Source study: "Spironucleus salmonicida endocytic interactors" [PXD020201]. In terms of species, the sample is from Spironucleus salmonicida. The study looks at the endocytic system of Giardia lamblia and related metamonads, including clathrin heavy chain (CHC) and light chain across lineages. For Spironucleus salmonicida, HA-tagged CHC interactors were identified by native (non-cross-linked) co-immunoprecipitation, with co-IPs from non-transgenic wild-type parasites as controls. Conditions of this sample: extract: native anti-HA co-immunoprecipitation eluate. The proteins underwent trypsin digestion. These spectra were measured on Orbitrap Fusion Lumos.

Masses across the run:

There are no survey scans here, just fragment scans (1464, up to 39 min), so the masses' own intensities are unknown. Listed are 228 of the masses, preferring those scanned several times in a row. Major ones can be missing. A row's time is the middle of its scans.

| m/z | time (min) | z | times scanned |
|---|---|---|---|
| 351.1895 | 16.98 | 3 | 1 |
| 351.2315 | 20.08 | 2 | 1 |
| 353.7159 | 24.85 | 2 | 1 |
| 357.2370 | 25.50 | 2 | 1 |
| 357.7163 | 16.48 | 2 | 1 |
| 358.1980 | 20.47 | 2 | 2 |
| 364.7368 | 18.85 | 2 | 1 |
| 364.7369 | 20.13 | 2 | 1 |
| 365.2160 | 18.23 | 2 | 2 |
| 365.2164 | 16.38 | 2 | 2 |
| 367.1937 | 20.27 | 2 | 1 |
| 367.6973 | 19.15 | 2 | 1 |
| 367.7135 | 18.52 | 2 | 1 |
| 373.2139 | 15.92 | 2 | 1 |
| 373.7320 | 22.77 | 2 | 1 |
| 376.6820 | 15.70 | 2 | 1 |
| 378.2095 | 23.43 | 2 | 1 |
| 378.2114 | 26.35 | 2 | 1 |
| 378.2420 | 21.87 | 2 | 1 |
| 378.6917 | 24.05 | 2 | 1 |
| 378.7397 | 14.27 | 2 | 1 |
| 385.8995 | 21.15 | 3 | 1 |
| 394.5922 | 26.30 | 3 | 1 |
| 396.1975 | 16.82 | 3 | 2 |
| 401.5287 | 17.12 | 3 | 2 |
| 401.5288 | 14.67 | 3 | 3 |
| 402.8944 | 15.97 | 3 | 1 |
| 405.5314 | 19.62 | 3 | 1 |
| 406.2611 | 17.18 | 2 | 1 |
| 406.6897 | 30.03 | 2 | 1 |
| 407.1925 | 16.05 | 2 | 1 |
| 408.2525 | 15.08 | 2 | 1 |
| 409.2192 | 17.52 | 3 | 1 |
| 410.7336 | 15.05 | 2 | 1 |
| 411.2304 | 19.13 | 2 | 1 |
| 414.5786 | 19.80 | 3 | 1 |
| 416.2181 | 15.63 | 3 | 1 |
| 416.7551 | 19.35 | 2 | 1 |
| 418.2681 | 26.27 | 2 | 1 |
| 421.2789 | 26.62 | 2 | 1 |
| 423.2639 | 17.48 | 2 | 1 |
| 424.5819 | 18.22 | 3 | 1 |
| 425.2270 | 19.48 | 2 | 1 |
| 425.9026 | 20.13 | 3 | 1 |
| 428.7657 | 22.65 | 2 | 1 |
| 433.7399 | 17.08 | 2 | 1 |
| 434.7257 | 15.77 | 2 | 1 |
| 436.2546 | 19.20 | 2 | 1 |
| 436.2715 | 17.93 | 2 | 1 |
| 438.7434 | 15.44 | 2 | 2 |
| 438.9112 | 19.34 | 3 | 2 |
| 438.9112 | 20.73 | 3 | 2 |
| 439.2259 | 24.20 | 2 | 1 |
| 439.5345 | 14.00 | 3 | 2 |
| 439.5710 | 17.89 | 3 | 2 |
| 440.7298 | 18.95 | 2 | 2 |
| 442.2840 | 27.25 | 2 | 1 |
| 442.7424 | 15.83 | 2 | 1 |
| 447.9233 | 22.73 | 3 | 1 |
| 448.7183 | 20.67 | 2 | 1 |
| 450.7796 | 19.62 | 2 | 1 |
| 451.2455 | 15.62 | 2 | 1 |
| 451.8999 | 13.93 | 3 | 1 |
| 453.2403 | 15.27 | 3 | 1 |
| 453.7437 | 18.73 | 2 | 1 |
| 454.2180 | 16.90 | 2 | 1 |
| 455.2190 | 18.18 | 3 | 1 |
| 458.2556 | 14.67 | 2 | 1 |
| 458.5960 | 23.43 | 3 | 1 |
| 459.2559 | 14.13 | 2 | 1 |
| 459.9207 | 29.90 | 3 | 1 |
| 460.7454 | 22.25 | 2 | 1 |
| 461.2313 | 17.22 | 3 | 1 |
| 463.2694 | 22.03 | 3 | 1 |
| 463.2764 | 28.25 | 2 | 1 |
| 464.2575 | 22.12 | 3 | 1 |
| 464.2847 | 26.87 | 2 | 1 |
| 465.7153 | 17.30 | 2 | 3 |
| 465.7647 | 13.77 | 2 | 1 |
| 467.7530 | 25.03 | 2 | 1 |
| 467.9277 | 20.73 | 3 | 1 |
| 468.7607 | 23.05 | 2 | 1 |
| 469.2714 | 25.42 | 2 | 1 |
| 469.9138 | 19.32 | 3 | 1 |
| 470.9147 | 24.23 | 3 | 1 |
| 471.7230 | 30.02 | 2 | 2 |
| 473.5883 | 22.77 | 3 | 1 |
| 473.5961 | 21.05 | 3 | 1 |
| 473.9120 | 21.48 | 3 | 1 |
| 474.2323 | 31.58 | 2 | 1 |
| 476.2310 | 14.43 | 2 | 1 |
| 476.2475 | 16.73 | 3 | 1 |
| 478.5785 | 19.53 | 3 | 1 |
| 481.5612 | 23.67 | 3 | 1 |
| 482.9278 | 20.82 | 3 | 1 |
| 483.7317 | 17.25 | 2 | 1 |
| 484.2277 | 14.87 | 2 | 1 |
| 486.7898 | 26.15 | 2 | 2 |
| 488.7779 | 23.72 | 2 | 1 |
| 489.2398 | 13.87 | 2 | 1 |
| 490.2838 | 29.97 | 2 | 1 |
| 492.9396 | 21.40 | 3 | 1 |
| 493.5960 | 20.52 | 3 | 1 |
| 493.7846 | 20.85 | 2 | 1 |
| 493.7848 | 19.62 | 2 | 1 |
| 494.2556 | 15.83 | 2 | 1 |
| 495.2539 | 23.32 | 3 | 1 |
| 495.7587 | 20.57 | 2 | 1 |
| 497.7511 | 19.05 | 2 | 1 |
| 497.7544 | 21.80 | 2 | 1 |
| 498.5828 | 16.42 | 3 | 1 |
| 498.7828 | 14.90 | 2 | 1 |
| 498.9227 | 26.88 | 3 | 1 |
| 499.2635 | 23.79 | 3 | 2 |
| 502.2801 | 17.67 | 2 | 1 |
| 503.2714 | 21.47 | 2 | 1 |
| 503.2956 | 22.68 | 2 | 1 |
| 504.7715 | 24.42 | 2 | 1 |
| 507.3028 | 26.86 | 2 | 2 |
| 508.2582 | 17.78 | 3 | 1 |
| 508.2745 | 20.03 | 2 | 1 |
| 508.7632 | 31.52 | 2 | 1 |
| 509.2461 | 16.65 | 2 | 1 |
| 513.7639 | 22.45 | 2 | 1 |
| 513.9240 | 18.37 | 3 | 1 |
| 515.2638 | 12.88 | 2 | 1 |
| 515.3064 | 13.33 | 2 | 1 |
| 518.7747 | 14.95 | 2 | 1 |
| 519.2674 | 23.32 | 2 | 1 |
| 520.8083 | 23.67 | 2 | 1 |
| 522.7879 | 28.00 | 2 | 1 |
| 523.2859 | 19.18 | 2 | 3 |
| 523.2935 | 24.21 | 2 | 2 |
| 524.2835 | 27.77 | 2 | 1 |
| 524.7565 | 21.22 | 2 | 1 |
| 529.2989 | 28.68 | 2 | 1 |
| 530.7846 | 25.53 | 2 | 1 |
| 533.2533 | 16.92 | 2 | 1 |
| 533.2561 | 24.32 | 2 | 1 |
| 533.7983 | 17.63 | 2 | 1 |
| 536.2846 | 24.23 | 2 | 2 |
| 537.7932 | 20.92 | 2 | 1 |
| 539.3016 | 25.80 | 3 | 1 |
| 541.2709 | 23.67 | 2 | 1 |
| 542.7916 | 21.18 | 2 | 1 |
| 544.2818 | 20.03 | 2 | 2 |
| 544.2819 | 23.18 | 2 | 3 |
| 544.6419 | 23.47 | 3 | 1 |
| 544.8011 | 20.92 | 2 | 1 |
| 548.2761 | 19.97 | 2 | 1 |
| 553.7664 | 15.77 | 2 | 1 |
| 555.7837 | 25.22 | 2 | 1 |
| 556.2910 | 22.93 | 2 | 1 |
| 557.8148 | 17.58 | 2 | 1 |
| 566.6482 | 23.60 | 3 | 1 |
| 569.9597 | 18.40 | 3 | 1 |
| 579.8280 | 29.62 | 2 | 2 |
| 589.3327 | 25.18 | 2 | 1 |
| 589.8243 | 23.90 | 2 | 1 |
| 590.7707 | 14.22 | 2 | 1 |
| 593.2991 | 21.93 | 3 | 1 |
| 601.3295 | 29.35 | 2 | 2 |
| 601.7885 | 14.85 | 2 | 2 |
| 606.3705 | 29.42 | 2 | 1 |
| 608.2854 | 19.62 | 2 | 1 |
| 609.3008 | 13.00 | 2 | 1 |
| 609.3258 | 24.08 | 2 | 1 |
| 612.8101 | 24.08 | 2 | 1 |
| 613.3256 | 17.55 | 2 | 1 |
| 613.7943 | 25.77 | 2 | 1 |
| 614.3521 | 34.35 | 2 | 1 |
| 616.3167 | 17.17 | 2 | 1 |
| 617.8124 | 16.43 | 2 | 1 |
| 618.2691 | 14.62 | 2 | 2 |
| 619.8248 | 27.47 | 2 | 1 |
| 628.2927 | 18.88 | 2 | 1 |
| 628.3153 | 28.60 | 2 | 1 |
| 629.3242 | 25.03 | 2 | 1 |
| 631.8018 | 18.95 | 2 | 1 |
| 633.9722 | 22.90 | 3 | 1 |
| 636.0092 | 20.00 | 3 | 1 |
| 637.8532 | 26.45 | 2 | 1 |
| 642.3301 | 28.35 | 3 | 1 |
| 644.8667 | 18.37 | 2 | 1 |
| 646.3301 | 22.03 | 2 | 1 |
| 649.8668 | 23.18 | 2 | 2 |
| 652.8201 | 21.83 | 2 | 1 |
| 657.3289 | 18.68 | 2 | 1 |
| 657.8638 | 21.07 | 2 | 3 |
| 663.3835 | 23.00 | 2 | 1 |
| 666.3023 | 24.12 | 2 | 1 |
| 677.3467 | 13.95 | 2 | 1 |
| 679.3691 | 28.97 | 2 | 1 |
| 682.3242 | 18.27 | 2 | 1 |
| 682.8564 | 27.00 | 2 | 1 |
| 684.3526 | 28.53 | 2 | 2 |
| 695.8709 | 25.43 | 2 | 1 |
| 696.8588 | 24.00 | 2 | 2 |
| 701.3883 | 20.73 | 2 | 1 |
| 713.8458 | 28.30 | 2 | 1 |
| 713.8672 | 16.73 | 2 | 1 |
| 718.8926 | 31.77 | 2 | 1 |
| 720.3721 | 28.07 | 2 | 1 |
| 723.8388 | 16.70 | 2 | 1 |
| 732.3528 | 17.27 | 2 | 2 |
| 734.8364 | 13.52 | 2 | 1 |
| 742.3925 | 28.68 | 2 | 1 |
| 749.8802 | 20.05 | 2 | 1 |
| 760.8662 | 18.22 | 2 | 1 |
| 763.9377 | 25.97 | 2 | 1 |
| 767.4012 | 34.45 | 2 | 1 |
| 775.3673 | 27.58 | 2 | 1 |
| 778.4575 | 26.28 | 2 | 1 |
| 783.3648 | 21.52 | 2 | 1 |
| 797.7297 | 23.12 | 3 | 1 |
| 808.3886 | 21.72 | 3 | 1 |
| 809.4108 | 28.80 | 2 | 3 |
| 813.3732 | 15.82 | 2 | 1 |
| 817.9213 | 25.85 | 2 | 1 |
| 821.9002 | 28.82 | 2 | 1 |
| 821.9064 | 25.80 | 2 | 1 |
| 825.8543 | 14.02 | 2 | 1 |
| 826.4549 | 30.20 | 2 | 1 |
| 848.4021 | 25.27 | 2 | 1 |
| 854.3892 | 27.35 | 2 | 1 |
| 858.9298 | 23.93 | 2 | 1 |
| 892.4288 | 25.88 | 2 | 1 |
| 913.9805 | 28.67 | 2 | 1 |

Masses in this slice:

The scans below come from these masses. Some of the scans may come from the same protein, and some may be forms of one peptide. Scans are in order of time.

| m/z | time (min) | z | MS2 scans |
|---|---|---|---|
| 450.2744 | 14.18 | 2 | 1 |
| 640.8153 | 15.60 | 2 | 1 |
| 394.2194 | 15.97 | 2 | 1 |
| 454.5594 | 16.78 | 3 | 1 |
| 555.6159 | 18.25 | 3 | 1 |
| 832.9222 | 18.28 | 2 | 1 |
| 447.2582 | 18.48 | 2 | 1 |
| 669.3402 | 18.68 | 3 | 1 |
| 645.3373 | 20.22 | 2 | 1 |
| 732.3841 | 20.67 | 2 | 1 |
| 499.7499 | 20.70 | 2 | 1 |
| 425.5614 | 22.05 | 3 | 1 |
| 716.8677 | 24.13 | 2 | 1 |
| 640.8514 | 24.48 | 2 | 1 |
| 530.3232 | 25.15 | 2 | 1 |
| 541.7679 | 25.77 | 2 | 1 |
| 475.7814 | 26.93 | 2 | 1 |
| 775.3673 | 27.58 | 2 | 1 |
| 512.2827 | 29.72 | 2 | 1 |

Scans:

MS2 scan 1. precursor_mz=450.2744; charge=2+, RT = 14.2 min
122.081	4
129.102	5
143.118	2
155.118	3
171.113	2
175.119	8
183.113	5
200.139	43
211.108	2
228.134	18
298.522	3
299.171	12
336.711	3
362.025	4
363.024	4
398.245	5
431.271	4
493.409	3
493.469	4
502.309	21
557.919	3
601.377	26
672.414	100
Fragment matches: y1 = 175.119, y3 = 431.271, y4 = 502.309, y5 = 601.377, y6 = 672.414, y6²⁺ = 336.711, b2 = 228.134, b3 = 299.171, b2-NH3 = 211.108, a2 = 200.139, int AV-CO = 143.118, int AV = 171.113
Sequences that fit:
  NIAVAQKR: 90%
From: ATP-dependent RNA helicase (SS50377_14215, V6LN47)

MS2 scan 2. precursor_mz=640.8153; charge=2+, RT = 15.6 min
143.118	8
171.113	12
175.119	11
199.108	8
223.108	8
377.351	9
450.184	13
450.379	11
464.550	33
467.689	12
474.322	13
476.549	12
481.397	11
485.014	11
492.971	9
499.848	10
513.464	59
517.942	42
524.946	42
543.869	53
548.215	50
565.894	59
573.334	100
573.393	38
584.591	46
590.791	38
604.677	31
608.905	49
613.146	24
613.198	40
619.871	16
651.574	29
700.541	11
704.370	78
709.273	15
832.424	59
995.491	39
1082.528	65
Fragment matches: y1 = 175.119, y6 = 704.370, y7 = 832.424, y8 = 995.491, y9 = 1082.528, b2 = 199.108, a2 = 171.113
Sequences that fit:
  TPSYQSNTQVR: 99%
From: Dual specificity phosphatase (SS50377_28128, A0A9P8LL49)

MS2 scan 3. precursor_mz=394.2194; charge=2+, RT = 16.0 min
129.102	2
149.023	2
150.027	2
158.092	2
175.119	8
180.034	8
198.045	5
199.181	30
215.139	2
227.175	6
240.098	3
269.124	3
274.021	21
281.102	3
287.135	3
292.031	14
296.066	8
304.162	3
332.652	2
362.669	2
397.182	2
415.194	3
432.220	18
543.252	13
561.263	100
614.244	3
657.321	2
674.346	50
Fragment matches: y1 = 175.119, y5 = 561.263, y6 = 674.346, b2 = 227.175, y1-NH3 = 158.092, y5-H2O = 543.252, y6-NH3 = 657.321, a2 = 199.181
Sequences that fit:
  IIDEAAR: 65%
  IIEDAAR: 20%
The order of two neighbouring residues is in doubt.
From: Midasin (SS50377_17049, V6LRF6), if the peptide is right

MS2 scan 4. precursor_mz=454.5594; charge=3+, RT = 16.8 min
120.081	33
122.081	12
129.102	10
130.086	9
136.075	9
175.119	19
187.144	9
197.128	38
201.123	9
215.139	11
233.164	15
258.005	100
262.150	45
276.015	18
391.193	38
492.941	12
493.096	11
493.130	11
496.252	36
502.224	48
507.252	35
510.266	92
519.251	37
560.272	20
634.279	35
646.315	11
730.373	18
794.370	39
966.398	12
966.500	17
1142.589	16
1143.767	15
Fragment matches: y1 = 175.119, y2 = 262.150, y3 = 391.193, y4 = 519.251, y5 = 634.279, y9²⁺ = 560.272, y4-NH3 = 502.224, b4-H2O = 510.266, a2 = 215.139, int LS = 201.123
Sequences that fit:
  ELERLSDQESR: 99%
From: Intraflagellar transport protein 72/74 (SS50377_15605, V6LJ08)

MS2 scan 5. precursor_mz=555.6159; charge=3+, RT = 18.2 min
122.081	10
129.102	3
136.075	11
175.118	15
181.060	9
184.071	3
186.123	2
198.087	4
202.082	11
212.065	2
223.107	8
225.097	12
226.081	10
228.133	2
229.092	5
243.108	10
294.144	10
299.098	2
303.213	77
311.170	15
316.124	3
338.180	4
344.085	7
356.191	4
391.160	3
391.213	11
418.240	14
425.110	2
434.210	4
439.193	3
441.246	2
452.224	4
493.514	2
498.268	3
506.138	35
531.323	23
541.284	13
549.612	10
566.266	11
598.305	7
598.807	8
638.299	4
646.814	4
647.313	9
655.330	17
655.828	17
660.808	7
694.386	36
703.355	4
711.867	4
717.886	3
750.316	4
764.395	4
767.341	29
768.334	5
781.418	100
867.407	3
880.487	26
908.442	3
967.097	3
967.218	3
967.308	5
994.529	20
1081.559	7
Fragment matches: y1 = 175.118, y2 = 303.213, y3 = 418.240, y4 = 531.323, y5 = 694.386, y6 = 781.418, y6²⁺ = 391.213, y7 = 880.487, y8 = 994.529, y9 = 1081.559, y9²⁺ = 541.284, y10²⁺ = 598.305, y11²⁺ = 655.330, y12²⁺ = 711.867, b2 = 243.108, b3 = 356.191, y6-NH3 = 764.395, y11-NH3²⁺ = 646.814, y12-NH3²⁺ = 703.355, b2-H2O = 225.097, b2-NH3 = 226.081, b3-H2O = 338.180, b4-H2O = 452.224, b5-H2O = 566.266, b7-H2O = 767.341, p-H2O³⁺ = 549.612, int NS-H2O = 184.071, int NS = 202.082, int NI = 228.133, int NN = 229.092, int NNS = 316.124, imm(Y) = 136.075, y10²⁺ iso1 = 598.807, y11²⁺ iso1 = 655.828
Sequences that fit:
  QNINNSNVSYIDKR: 99%
From: Uncharacterized protein (SS50377_10184, V6LXS3)

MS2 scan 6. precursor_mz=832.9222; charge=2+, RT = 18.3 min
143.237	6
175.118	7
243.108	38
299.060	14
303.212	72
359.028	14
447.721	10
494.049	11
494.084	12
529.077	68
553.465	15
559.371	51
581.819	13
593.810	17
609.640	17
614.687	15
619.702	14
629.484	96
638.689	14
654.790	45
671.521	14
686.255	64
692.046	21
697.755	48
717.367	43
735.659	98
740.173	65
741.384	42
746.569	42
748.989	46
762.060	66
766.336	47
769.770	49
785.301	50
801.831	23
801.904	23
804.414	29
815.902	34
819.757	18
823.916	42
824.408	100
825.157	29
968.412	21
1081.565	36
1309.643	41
The same neutral mass as scan 5, at another charge and at about the same time. The peaks in common include that scan's b2, y1, y2 and y9.
Fragment matches: y1 = 175.118, y2 = 303.212, y9 = 1081.565, y11 = 1309.643, b2 = 243.108, p-H2O²⁺ = 823.916, p-NH3²⁺ = 824.408
Sequences that fit:
  QNINNSNVSYIDKR: 90%
From: Uncharacterized protein (SS50377_10184, V6LXS3)

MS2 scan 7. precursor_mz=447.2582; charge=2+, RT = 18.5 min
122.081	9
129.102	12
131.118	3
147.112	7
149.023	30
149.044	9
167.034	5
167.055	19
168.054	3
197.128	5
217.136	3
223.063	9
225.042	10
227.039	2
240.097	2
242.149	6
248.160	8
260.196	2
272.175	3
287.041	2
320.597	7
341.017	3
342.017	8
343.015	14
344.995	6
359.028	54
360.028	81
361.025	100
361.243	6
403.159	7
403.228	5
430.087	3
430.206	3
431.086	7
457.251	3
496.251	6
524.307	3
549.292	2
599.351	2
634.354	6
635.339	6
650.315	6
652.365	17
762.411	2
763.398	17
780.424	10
Fragment matches: y1 = 147.112, y2 = 248.160, y3 = 361.243, y4 = 524.307, y5 = 652.365, y6 = 780.424, b2 = 242.149, y1-H2O = 129.102, y5-H2O = 634.354, y5-NH3 = 635.339, y6-H2O = 762.411, y6-NH3 = 763.398
Sequences that fit:
  IQQYLTK: 99%
From: Uncharacterized protein (SS50377_10184, V6LXS3)

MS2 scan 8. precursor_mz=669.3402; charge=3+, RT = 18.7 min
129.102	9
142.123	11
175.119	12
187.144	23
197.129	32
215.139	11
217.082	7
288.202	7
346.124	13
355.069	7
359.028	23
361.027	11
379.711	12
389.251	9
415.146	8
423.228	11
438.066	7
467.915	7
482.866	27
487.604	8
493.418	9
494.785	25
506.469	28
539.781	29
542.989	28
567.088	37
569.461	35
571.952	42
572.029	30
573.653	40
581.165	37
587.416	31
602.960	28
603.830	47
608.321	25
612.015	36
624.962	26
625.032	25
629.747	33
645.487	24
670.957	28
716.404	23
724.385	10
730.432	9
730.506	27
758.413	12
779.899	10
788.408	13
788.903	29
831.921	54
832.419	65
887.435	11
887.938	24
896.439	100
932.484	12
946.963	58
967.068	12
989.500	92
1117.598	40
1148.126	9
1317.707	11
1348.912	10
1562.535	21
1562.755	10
Fragment matches: y1 = 175.119, y2 = 288.202, y3 = 389.251, y6 = 716.404, y7²⁺ = 423.228, y8 = 932.484, y9 = 989.500, y10 = 1117.598, y12 = 1317.707, y14²⁺ = 788.408, y15²⁺ = 831.921, y16²⁺ = 896.439, y17²⁺ = 946.963, b2 = 215.139, y16-H2O²⁺ = 887.435, b2-H2O = 197.129, a2 = 187.144, int ESE = 346.124, y15²⁺ iso1 = 832.419
Sequences that fit:
  LTESEESIKGSEQAQTLR: 99%
From: Intraflagellar transport protein 72/74 (SS50377_15605, V6LJ08)

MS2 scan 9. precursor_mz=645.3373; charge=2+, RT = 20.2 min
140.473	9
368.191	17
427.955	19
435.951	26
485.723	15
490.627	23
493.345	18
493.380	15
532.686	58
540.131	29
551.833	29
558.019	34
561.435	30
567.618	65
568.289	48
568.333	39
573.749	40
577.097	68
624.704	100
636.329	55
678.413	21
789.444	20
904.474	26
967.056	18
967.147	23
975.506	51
Fragment matches: y7 = 789.444, y8 = 904.474, y9 = 975.506, b4-H2O = 368.191, p-H2O²⁺ = 636.329
Sequences that fit:
  QSVADVQLNTSK: 85%
From: Uncharacterized protein (SS50377_11255, V6LVG8)

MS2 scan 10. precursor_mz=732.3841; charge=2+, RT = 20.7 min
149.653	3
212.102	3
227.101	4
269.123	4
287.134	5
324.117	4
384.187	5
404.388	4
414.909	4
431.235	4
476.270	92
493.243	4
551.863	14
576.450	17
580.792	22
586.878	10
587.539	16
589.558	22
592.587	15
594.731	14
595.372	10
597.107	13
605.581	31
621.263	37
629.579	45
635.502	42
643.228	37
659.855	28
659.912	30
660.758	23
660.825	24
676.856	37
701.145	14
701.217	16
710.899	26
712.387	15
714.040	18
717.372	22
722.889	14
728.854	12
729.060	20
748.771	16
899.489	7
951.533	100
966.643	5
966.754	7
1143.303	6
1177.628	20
Fragment matches: y3 = 431.235, y8 = 951.533, y8²⁺ = 476.270, y10 = 1177.628, b3 = 287.134, b4 = 384.187, b3-H2O = 269.123
Sequences that fit:
  ATNPEPPINVQQR: 45%
From: Dual specificity phosphatase (SS50377_28128, A0A9P8LL49), if the peptide is right

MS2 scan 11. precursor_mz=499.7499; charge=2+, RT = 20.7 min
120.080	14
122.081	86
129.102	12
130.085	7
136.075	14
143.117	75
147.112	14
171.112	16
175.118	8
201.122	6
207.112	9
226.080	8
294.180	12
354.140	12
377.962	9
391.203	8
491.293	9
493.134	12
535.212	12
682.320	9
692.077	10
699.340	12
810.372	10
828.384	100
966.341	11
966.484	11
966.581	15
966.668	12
Fragment matches: y1 = 147.112, y2 = 294.180, y5 = 699.340, y6 = 828.384, b2 = 171.112, y1-H2O = 129.102, y1-NH3 = 130.085, y5-NH3 = 682.320, y6-H2O = 810.372, a2 = 143.117, int EQNY = 535.212, imm(F) = 120.080, imm(Y) = 136.075
Sequences that fit:
  AVEQNYFK: 98%
From: Uncharacterized protein (SS50377_11255, V6LVG8)

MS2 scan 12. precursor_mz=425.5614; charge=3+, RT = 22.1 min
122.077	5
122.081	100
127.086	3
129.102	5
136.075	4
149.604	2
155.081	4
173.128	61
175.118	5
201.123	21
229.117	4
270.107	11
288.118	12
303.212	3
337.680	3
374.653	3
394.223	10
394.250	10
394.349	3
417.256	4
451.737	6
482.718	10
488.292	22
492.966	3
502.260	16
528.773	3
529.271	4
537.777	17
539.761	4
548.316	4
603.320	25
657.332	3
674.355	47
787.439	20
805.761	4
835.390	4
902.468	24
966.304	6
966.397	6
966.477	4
Fragment matches: y1 = 175.118, y2 = 303.212, y3 = 417.256, y4 = 488.292, y5 = 603.320, y6 = 674.355, y6²⁺ = 337.680, y7 = 787.439, y7²⁺ = 394.223, y8 = 902.468, y8²⁺ = 451.737, y9²⁺ = 502.260, y10²⁺ = 537.777, b2 = 201.123, y6-NH3 = 657.332, y10-H2O²⁺ = 528.773, y10-NH3²⁺ = 529.271, a2 = 173.128, int DL = 229.117, int ATD-H2O = 270.107, int ATD = 288.118
Sequences that fit:
  SLATDLADANKR: 99%
From: Intraflagellar transport protein 72/74 (SS50377_15605, V6LJ08)

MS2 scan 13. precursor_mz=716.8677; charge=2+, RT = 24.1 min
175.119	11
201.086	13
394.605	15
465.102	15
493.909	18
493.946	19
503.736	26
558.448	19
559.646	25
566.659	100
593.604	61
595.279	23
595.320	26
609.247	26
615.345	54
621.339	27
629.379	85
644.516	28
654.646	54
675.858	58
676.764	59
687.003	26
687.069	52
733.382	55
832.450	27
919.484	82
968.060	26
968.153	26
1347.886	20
Fragment matches: y1 = 175.119, y6 = 733.382, y7 = 832.450, y8 = 919.484, b2 = 201.086
Sequences that fit:
  EAEALSVSTQELR: 90%
From: Intraflagellar transport protein 72/74 (SS50377_15605, V6LJ08)

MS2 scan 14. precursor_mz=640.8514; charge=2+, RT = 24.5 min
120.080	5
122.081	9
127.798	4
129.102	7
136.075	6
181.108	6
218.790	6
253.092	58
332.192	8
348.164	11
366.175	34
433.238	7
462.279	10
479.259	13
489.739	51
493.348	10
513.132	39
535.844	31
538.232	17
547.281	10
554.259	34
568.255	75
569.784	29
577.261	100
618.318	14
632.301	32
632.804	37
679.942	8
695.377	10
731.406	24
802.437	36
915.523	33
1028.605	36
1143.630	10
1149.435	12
Fragment matches: y4 = 332.192, y5 = 433.238, y6 = 547.281, y7 = 618.318, y8 = 731.406, y9 = 802.437, y10 = 915.523, y11 = 1028.605, y12 = 1143.630, b2 = 253.092, b3 = 366.175, b4 = 479.259, y1-H2O = 129.102, b3-H2O = 348.164
Sequences that fit:
  HDILALANTGAGK: 99%
From: ATP-dependent RNA helicase (SS50377_13791, V6LR82)

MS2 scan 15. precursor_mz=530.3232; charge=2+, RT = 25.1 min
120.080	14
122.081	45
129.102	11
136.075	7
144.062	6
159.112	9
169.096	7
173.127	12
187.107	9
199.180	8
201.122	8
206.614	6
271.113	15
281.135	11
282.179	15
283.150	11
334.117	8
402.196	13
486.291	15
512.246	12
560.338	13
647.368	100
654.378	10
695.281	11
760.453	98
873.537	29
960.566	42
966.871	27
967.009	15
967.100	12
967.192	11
Fragment matches: y5 = 560.338, y6 = 647.368, y7 = 760.453, y8 = 873.537, y9 = 960.566, b2 = 187.107, y1-H2O = 129.102, b2-H2O = 169.096, b3-H2O = 282.179, a2 = 159.112, int SI-CO = 173.127, int SI = 201.122, int SSQV = 402.196
Sequences that fit:
  VSILSSQVVK: 99%
From: TOG domain-containing protein (SS50377_13006, V6LRQ9)

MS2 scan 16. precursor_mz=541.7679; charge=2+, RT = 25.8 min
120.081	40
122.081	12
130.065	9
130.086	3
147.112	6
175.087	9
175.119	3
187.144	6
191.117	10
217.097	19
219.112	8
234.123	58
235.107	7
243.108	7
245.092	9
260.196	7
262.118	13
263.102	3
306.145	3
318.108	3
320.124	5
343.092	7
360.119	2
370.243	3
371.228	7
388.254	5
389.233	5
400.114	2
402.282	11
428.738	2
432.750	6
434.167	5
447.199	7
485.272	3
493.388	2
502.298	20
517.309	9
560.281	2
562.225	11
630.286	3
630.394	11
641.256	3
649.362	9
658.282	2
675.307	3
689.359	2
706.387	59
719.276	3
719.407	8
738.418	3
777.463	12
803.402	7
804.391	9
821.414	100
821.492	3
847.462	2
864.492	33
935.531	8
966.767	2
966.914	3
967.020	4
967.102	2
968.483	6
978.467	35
Fragment matches: y1 = 147.112, y2 = 260.196, y3 = 388.254, y4 = 502.298, y5 = 649.362, y6 = 706.387, y7 = 821.414, y8 = 968.483, b2 = 262.118, b4 = 434.167, y1-NH3 = 130.086, y3-H2O = 370.243, y3-NH3 = 371.228, y4-NH3 = 485.272, y6-NH3 = 689.359, y7-H2O = 803.402, y7-NH3 = 804.391, b2-NH3 = 245.092, b3-NH3 = 360.119, a2 = 234.123, int FD-CO = 235.107, int NQ = 243.108, int FD = 263.102, int FDG = 320.124, int GFNQ = 447.199, imm(F) = 120.081
Sequences that fit:
  NFDGFNQLK: 99%
From: ATP-dependent RNA helicase (SS50377_13791, V6LR82)

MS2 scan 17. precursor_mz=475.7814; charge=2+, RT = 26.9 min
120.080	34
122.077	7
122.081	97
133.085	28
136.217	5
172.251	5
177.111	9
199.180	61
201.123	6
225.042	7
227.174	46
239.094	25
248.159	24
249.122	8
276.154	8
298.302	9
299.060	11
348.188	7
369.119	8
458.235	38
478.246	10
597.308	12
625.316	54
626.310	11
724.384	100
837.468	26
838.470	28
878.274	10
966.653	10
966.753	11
Fragment matches: y2 = 248.159, y4 = 478.246, y5 = 625.316, y6 = 724.384, y7 = 837.468, b2 = 227.174, a2 = 199.180, int FT = 249.122, int VFT = 348.188, imm(F) = 120.080
Sequences that fit:
  ILVFTETK: 95%
From: ATP-dependent RNA helicase (SS50377_13791, V6LR82)

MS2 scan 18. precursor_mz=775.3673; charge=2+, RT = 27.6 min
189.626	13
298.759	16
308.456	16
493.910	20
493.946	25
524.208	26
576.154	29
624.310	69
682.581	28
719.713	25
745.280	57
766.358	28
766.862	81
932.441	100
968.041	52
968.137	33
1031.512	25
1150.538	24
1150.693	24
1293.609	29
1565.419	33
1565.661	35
Fragment matches: y8 = 932.441, y9 = 1031.512, y11 = 1293.609, p-H2O²⁺ = 766.358, p-NH3²⁺ = 766.862
Sequences that fit:
  QQDFVEEFSAPPR: 80%
From: Dual specificity phosphatase (SS50377_28128, A0A9P8LL49), if the peptide is right

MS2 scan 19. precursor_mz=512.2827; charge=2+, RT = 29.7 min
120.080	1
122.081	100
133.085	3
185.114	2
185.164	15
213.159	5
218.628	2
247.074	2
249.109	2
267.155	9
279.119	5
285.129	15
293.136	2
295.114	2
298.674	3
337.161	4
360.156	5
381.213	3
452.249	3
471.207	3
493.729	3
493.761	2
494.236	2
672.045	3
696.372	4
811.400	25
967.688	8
Fragment matches: y3 = 381.213, y4 = 452.249, y6 = 696.372, y7 = 811.400, b2 = 213.159, a2 = 185.164, int IDM = 360.156, imm(F) = 120.080
Sequences that fit:
  VIDMIAFSK: 70%
From: ATP-dependent RNA helicase (SS50377_14215, V6LN47), if the peptide is right

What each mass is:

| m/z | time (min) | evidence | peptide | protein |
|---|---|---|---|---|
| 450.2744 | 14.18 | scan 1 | NIAVAQKR | ATP-dependent RNA helicase (V6LN47) |
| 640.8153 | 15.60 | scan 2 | TPSYQSNTQVR | Dual specificity phosphatase (A0A9P8LL49) |
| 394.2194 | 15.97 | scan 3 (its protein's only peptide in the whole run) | IIDEAAR (uncertain) | Midasin (V6LRF6), if the peptide is right (rests on one peptide) |
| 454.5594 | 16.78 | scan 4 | ELERLSDQESR | Intraflagellar transport protein 72/74 (V6LJ08) |
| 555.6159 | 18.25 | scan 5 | QNINNSNVSYIDKR | Uncharacterized protein (V6LXS3) |
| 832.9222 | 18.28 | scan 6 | QNINNSNVSYIDKR | Uncharacterized protein (V6LXS3) |
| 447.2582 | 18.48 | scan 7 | IQQYLTK | Uncharacterized protein (V6LXS3) |
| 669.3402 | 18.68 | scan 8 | LTESEESIKGSEQAQTLR | Intraflagellar transport protein 72/74 (V6LJ08) |
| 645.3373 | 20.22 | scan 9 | QSVADVQLNTSK | Uncharacterized protein (V6LVG8) |
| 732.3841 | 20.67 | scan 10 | ATNPEPPINVQQR (only a guess) | Dual specificity phosphatase (A0A9P8LL49), if the peptide is right |
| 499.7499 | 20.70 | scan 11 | AVEQNYFK | Uncharacterized protein (V6LVG8) |
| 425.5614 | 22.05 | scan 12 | SLATDLADANKR | Intraflagellar transport protein 72/74 (V6LJ08) |
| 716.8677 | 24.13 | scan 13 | EAEALSVSTQELR | Intraflagellar transport protein 72/74 (V6LJ08) |
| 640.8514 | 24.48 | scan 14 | HDILALANTGAGK | ATP-dependent RNA helicase (V6LR82) |
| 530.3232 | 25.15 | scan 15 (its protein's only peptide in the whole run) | VSILSSQVVK | TOG domain-containing protein (V6LRQ9) (rests on one peptide) |
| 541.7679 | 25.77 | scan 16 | NFDGFNQLK | ATP-dependent RNA helicase (V6LR82) |
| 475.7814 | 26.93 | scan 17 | ILVFTETK | ATP-dependent RNA helicase (V6LR82) |
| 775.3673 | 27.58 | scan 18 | QQDFVEEFSAPPR (uncertain) | Dual specificity phosphatase (A0A9P8LL49), if the peptide is right |
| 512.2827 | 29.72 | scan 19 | VIDMIAFSK (uncertain) | ATP-dependent RNA helicase (V6LN47), if the peptide is right |

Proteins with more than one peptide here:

- Scans 4, 8, 12 and 13: 4 peptides of Intraflagellar transport protein 72/74 (SS50377_15605, V6LJ08). These scans cover residues 77-89, 395-405 and 460-489 of its 538 residues.
- Scans 5, 6 and 7: 2 peptides of Uncharacterized protein (SS50377_10184, V6LXS3). These scans cover residues 149-162 and 403-409 of its 445 residues.
- Scans 9 and 11: 2 peptides of Uncharacterized protein (SS50377_11255, V6LVG8). These scans cover residues 243-250 and 344-355 of its 475 residues.
- Scans 14, 16 and 17: 3 peptides of ATP-dependent RNA helicase (SS50377_13791, V6LR82). These scans cover residues 61-69, 160-172 and 368-375 of its 579 residues.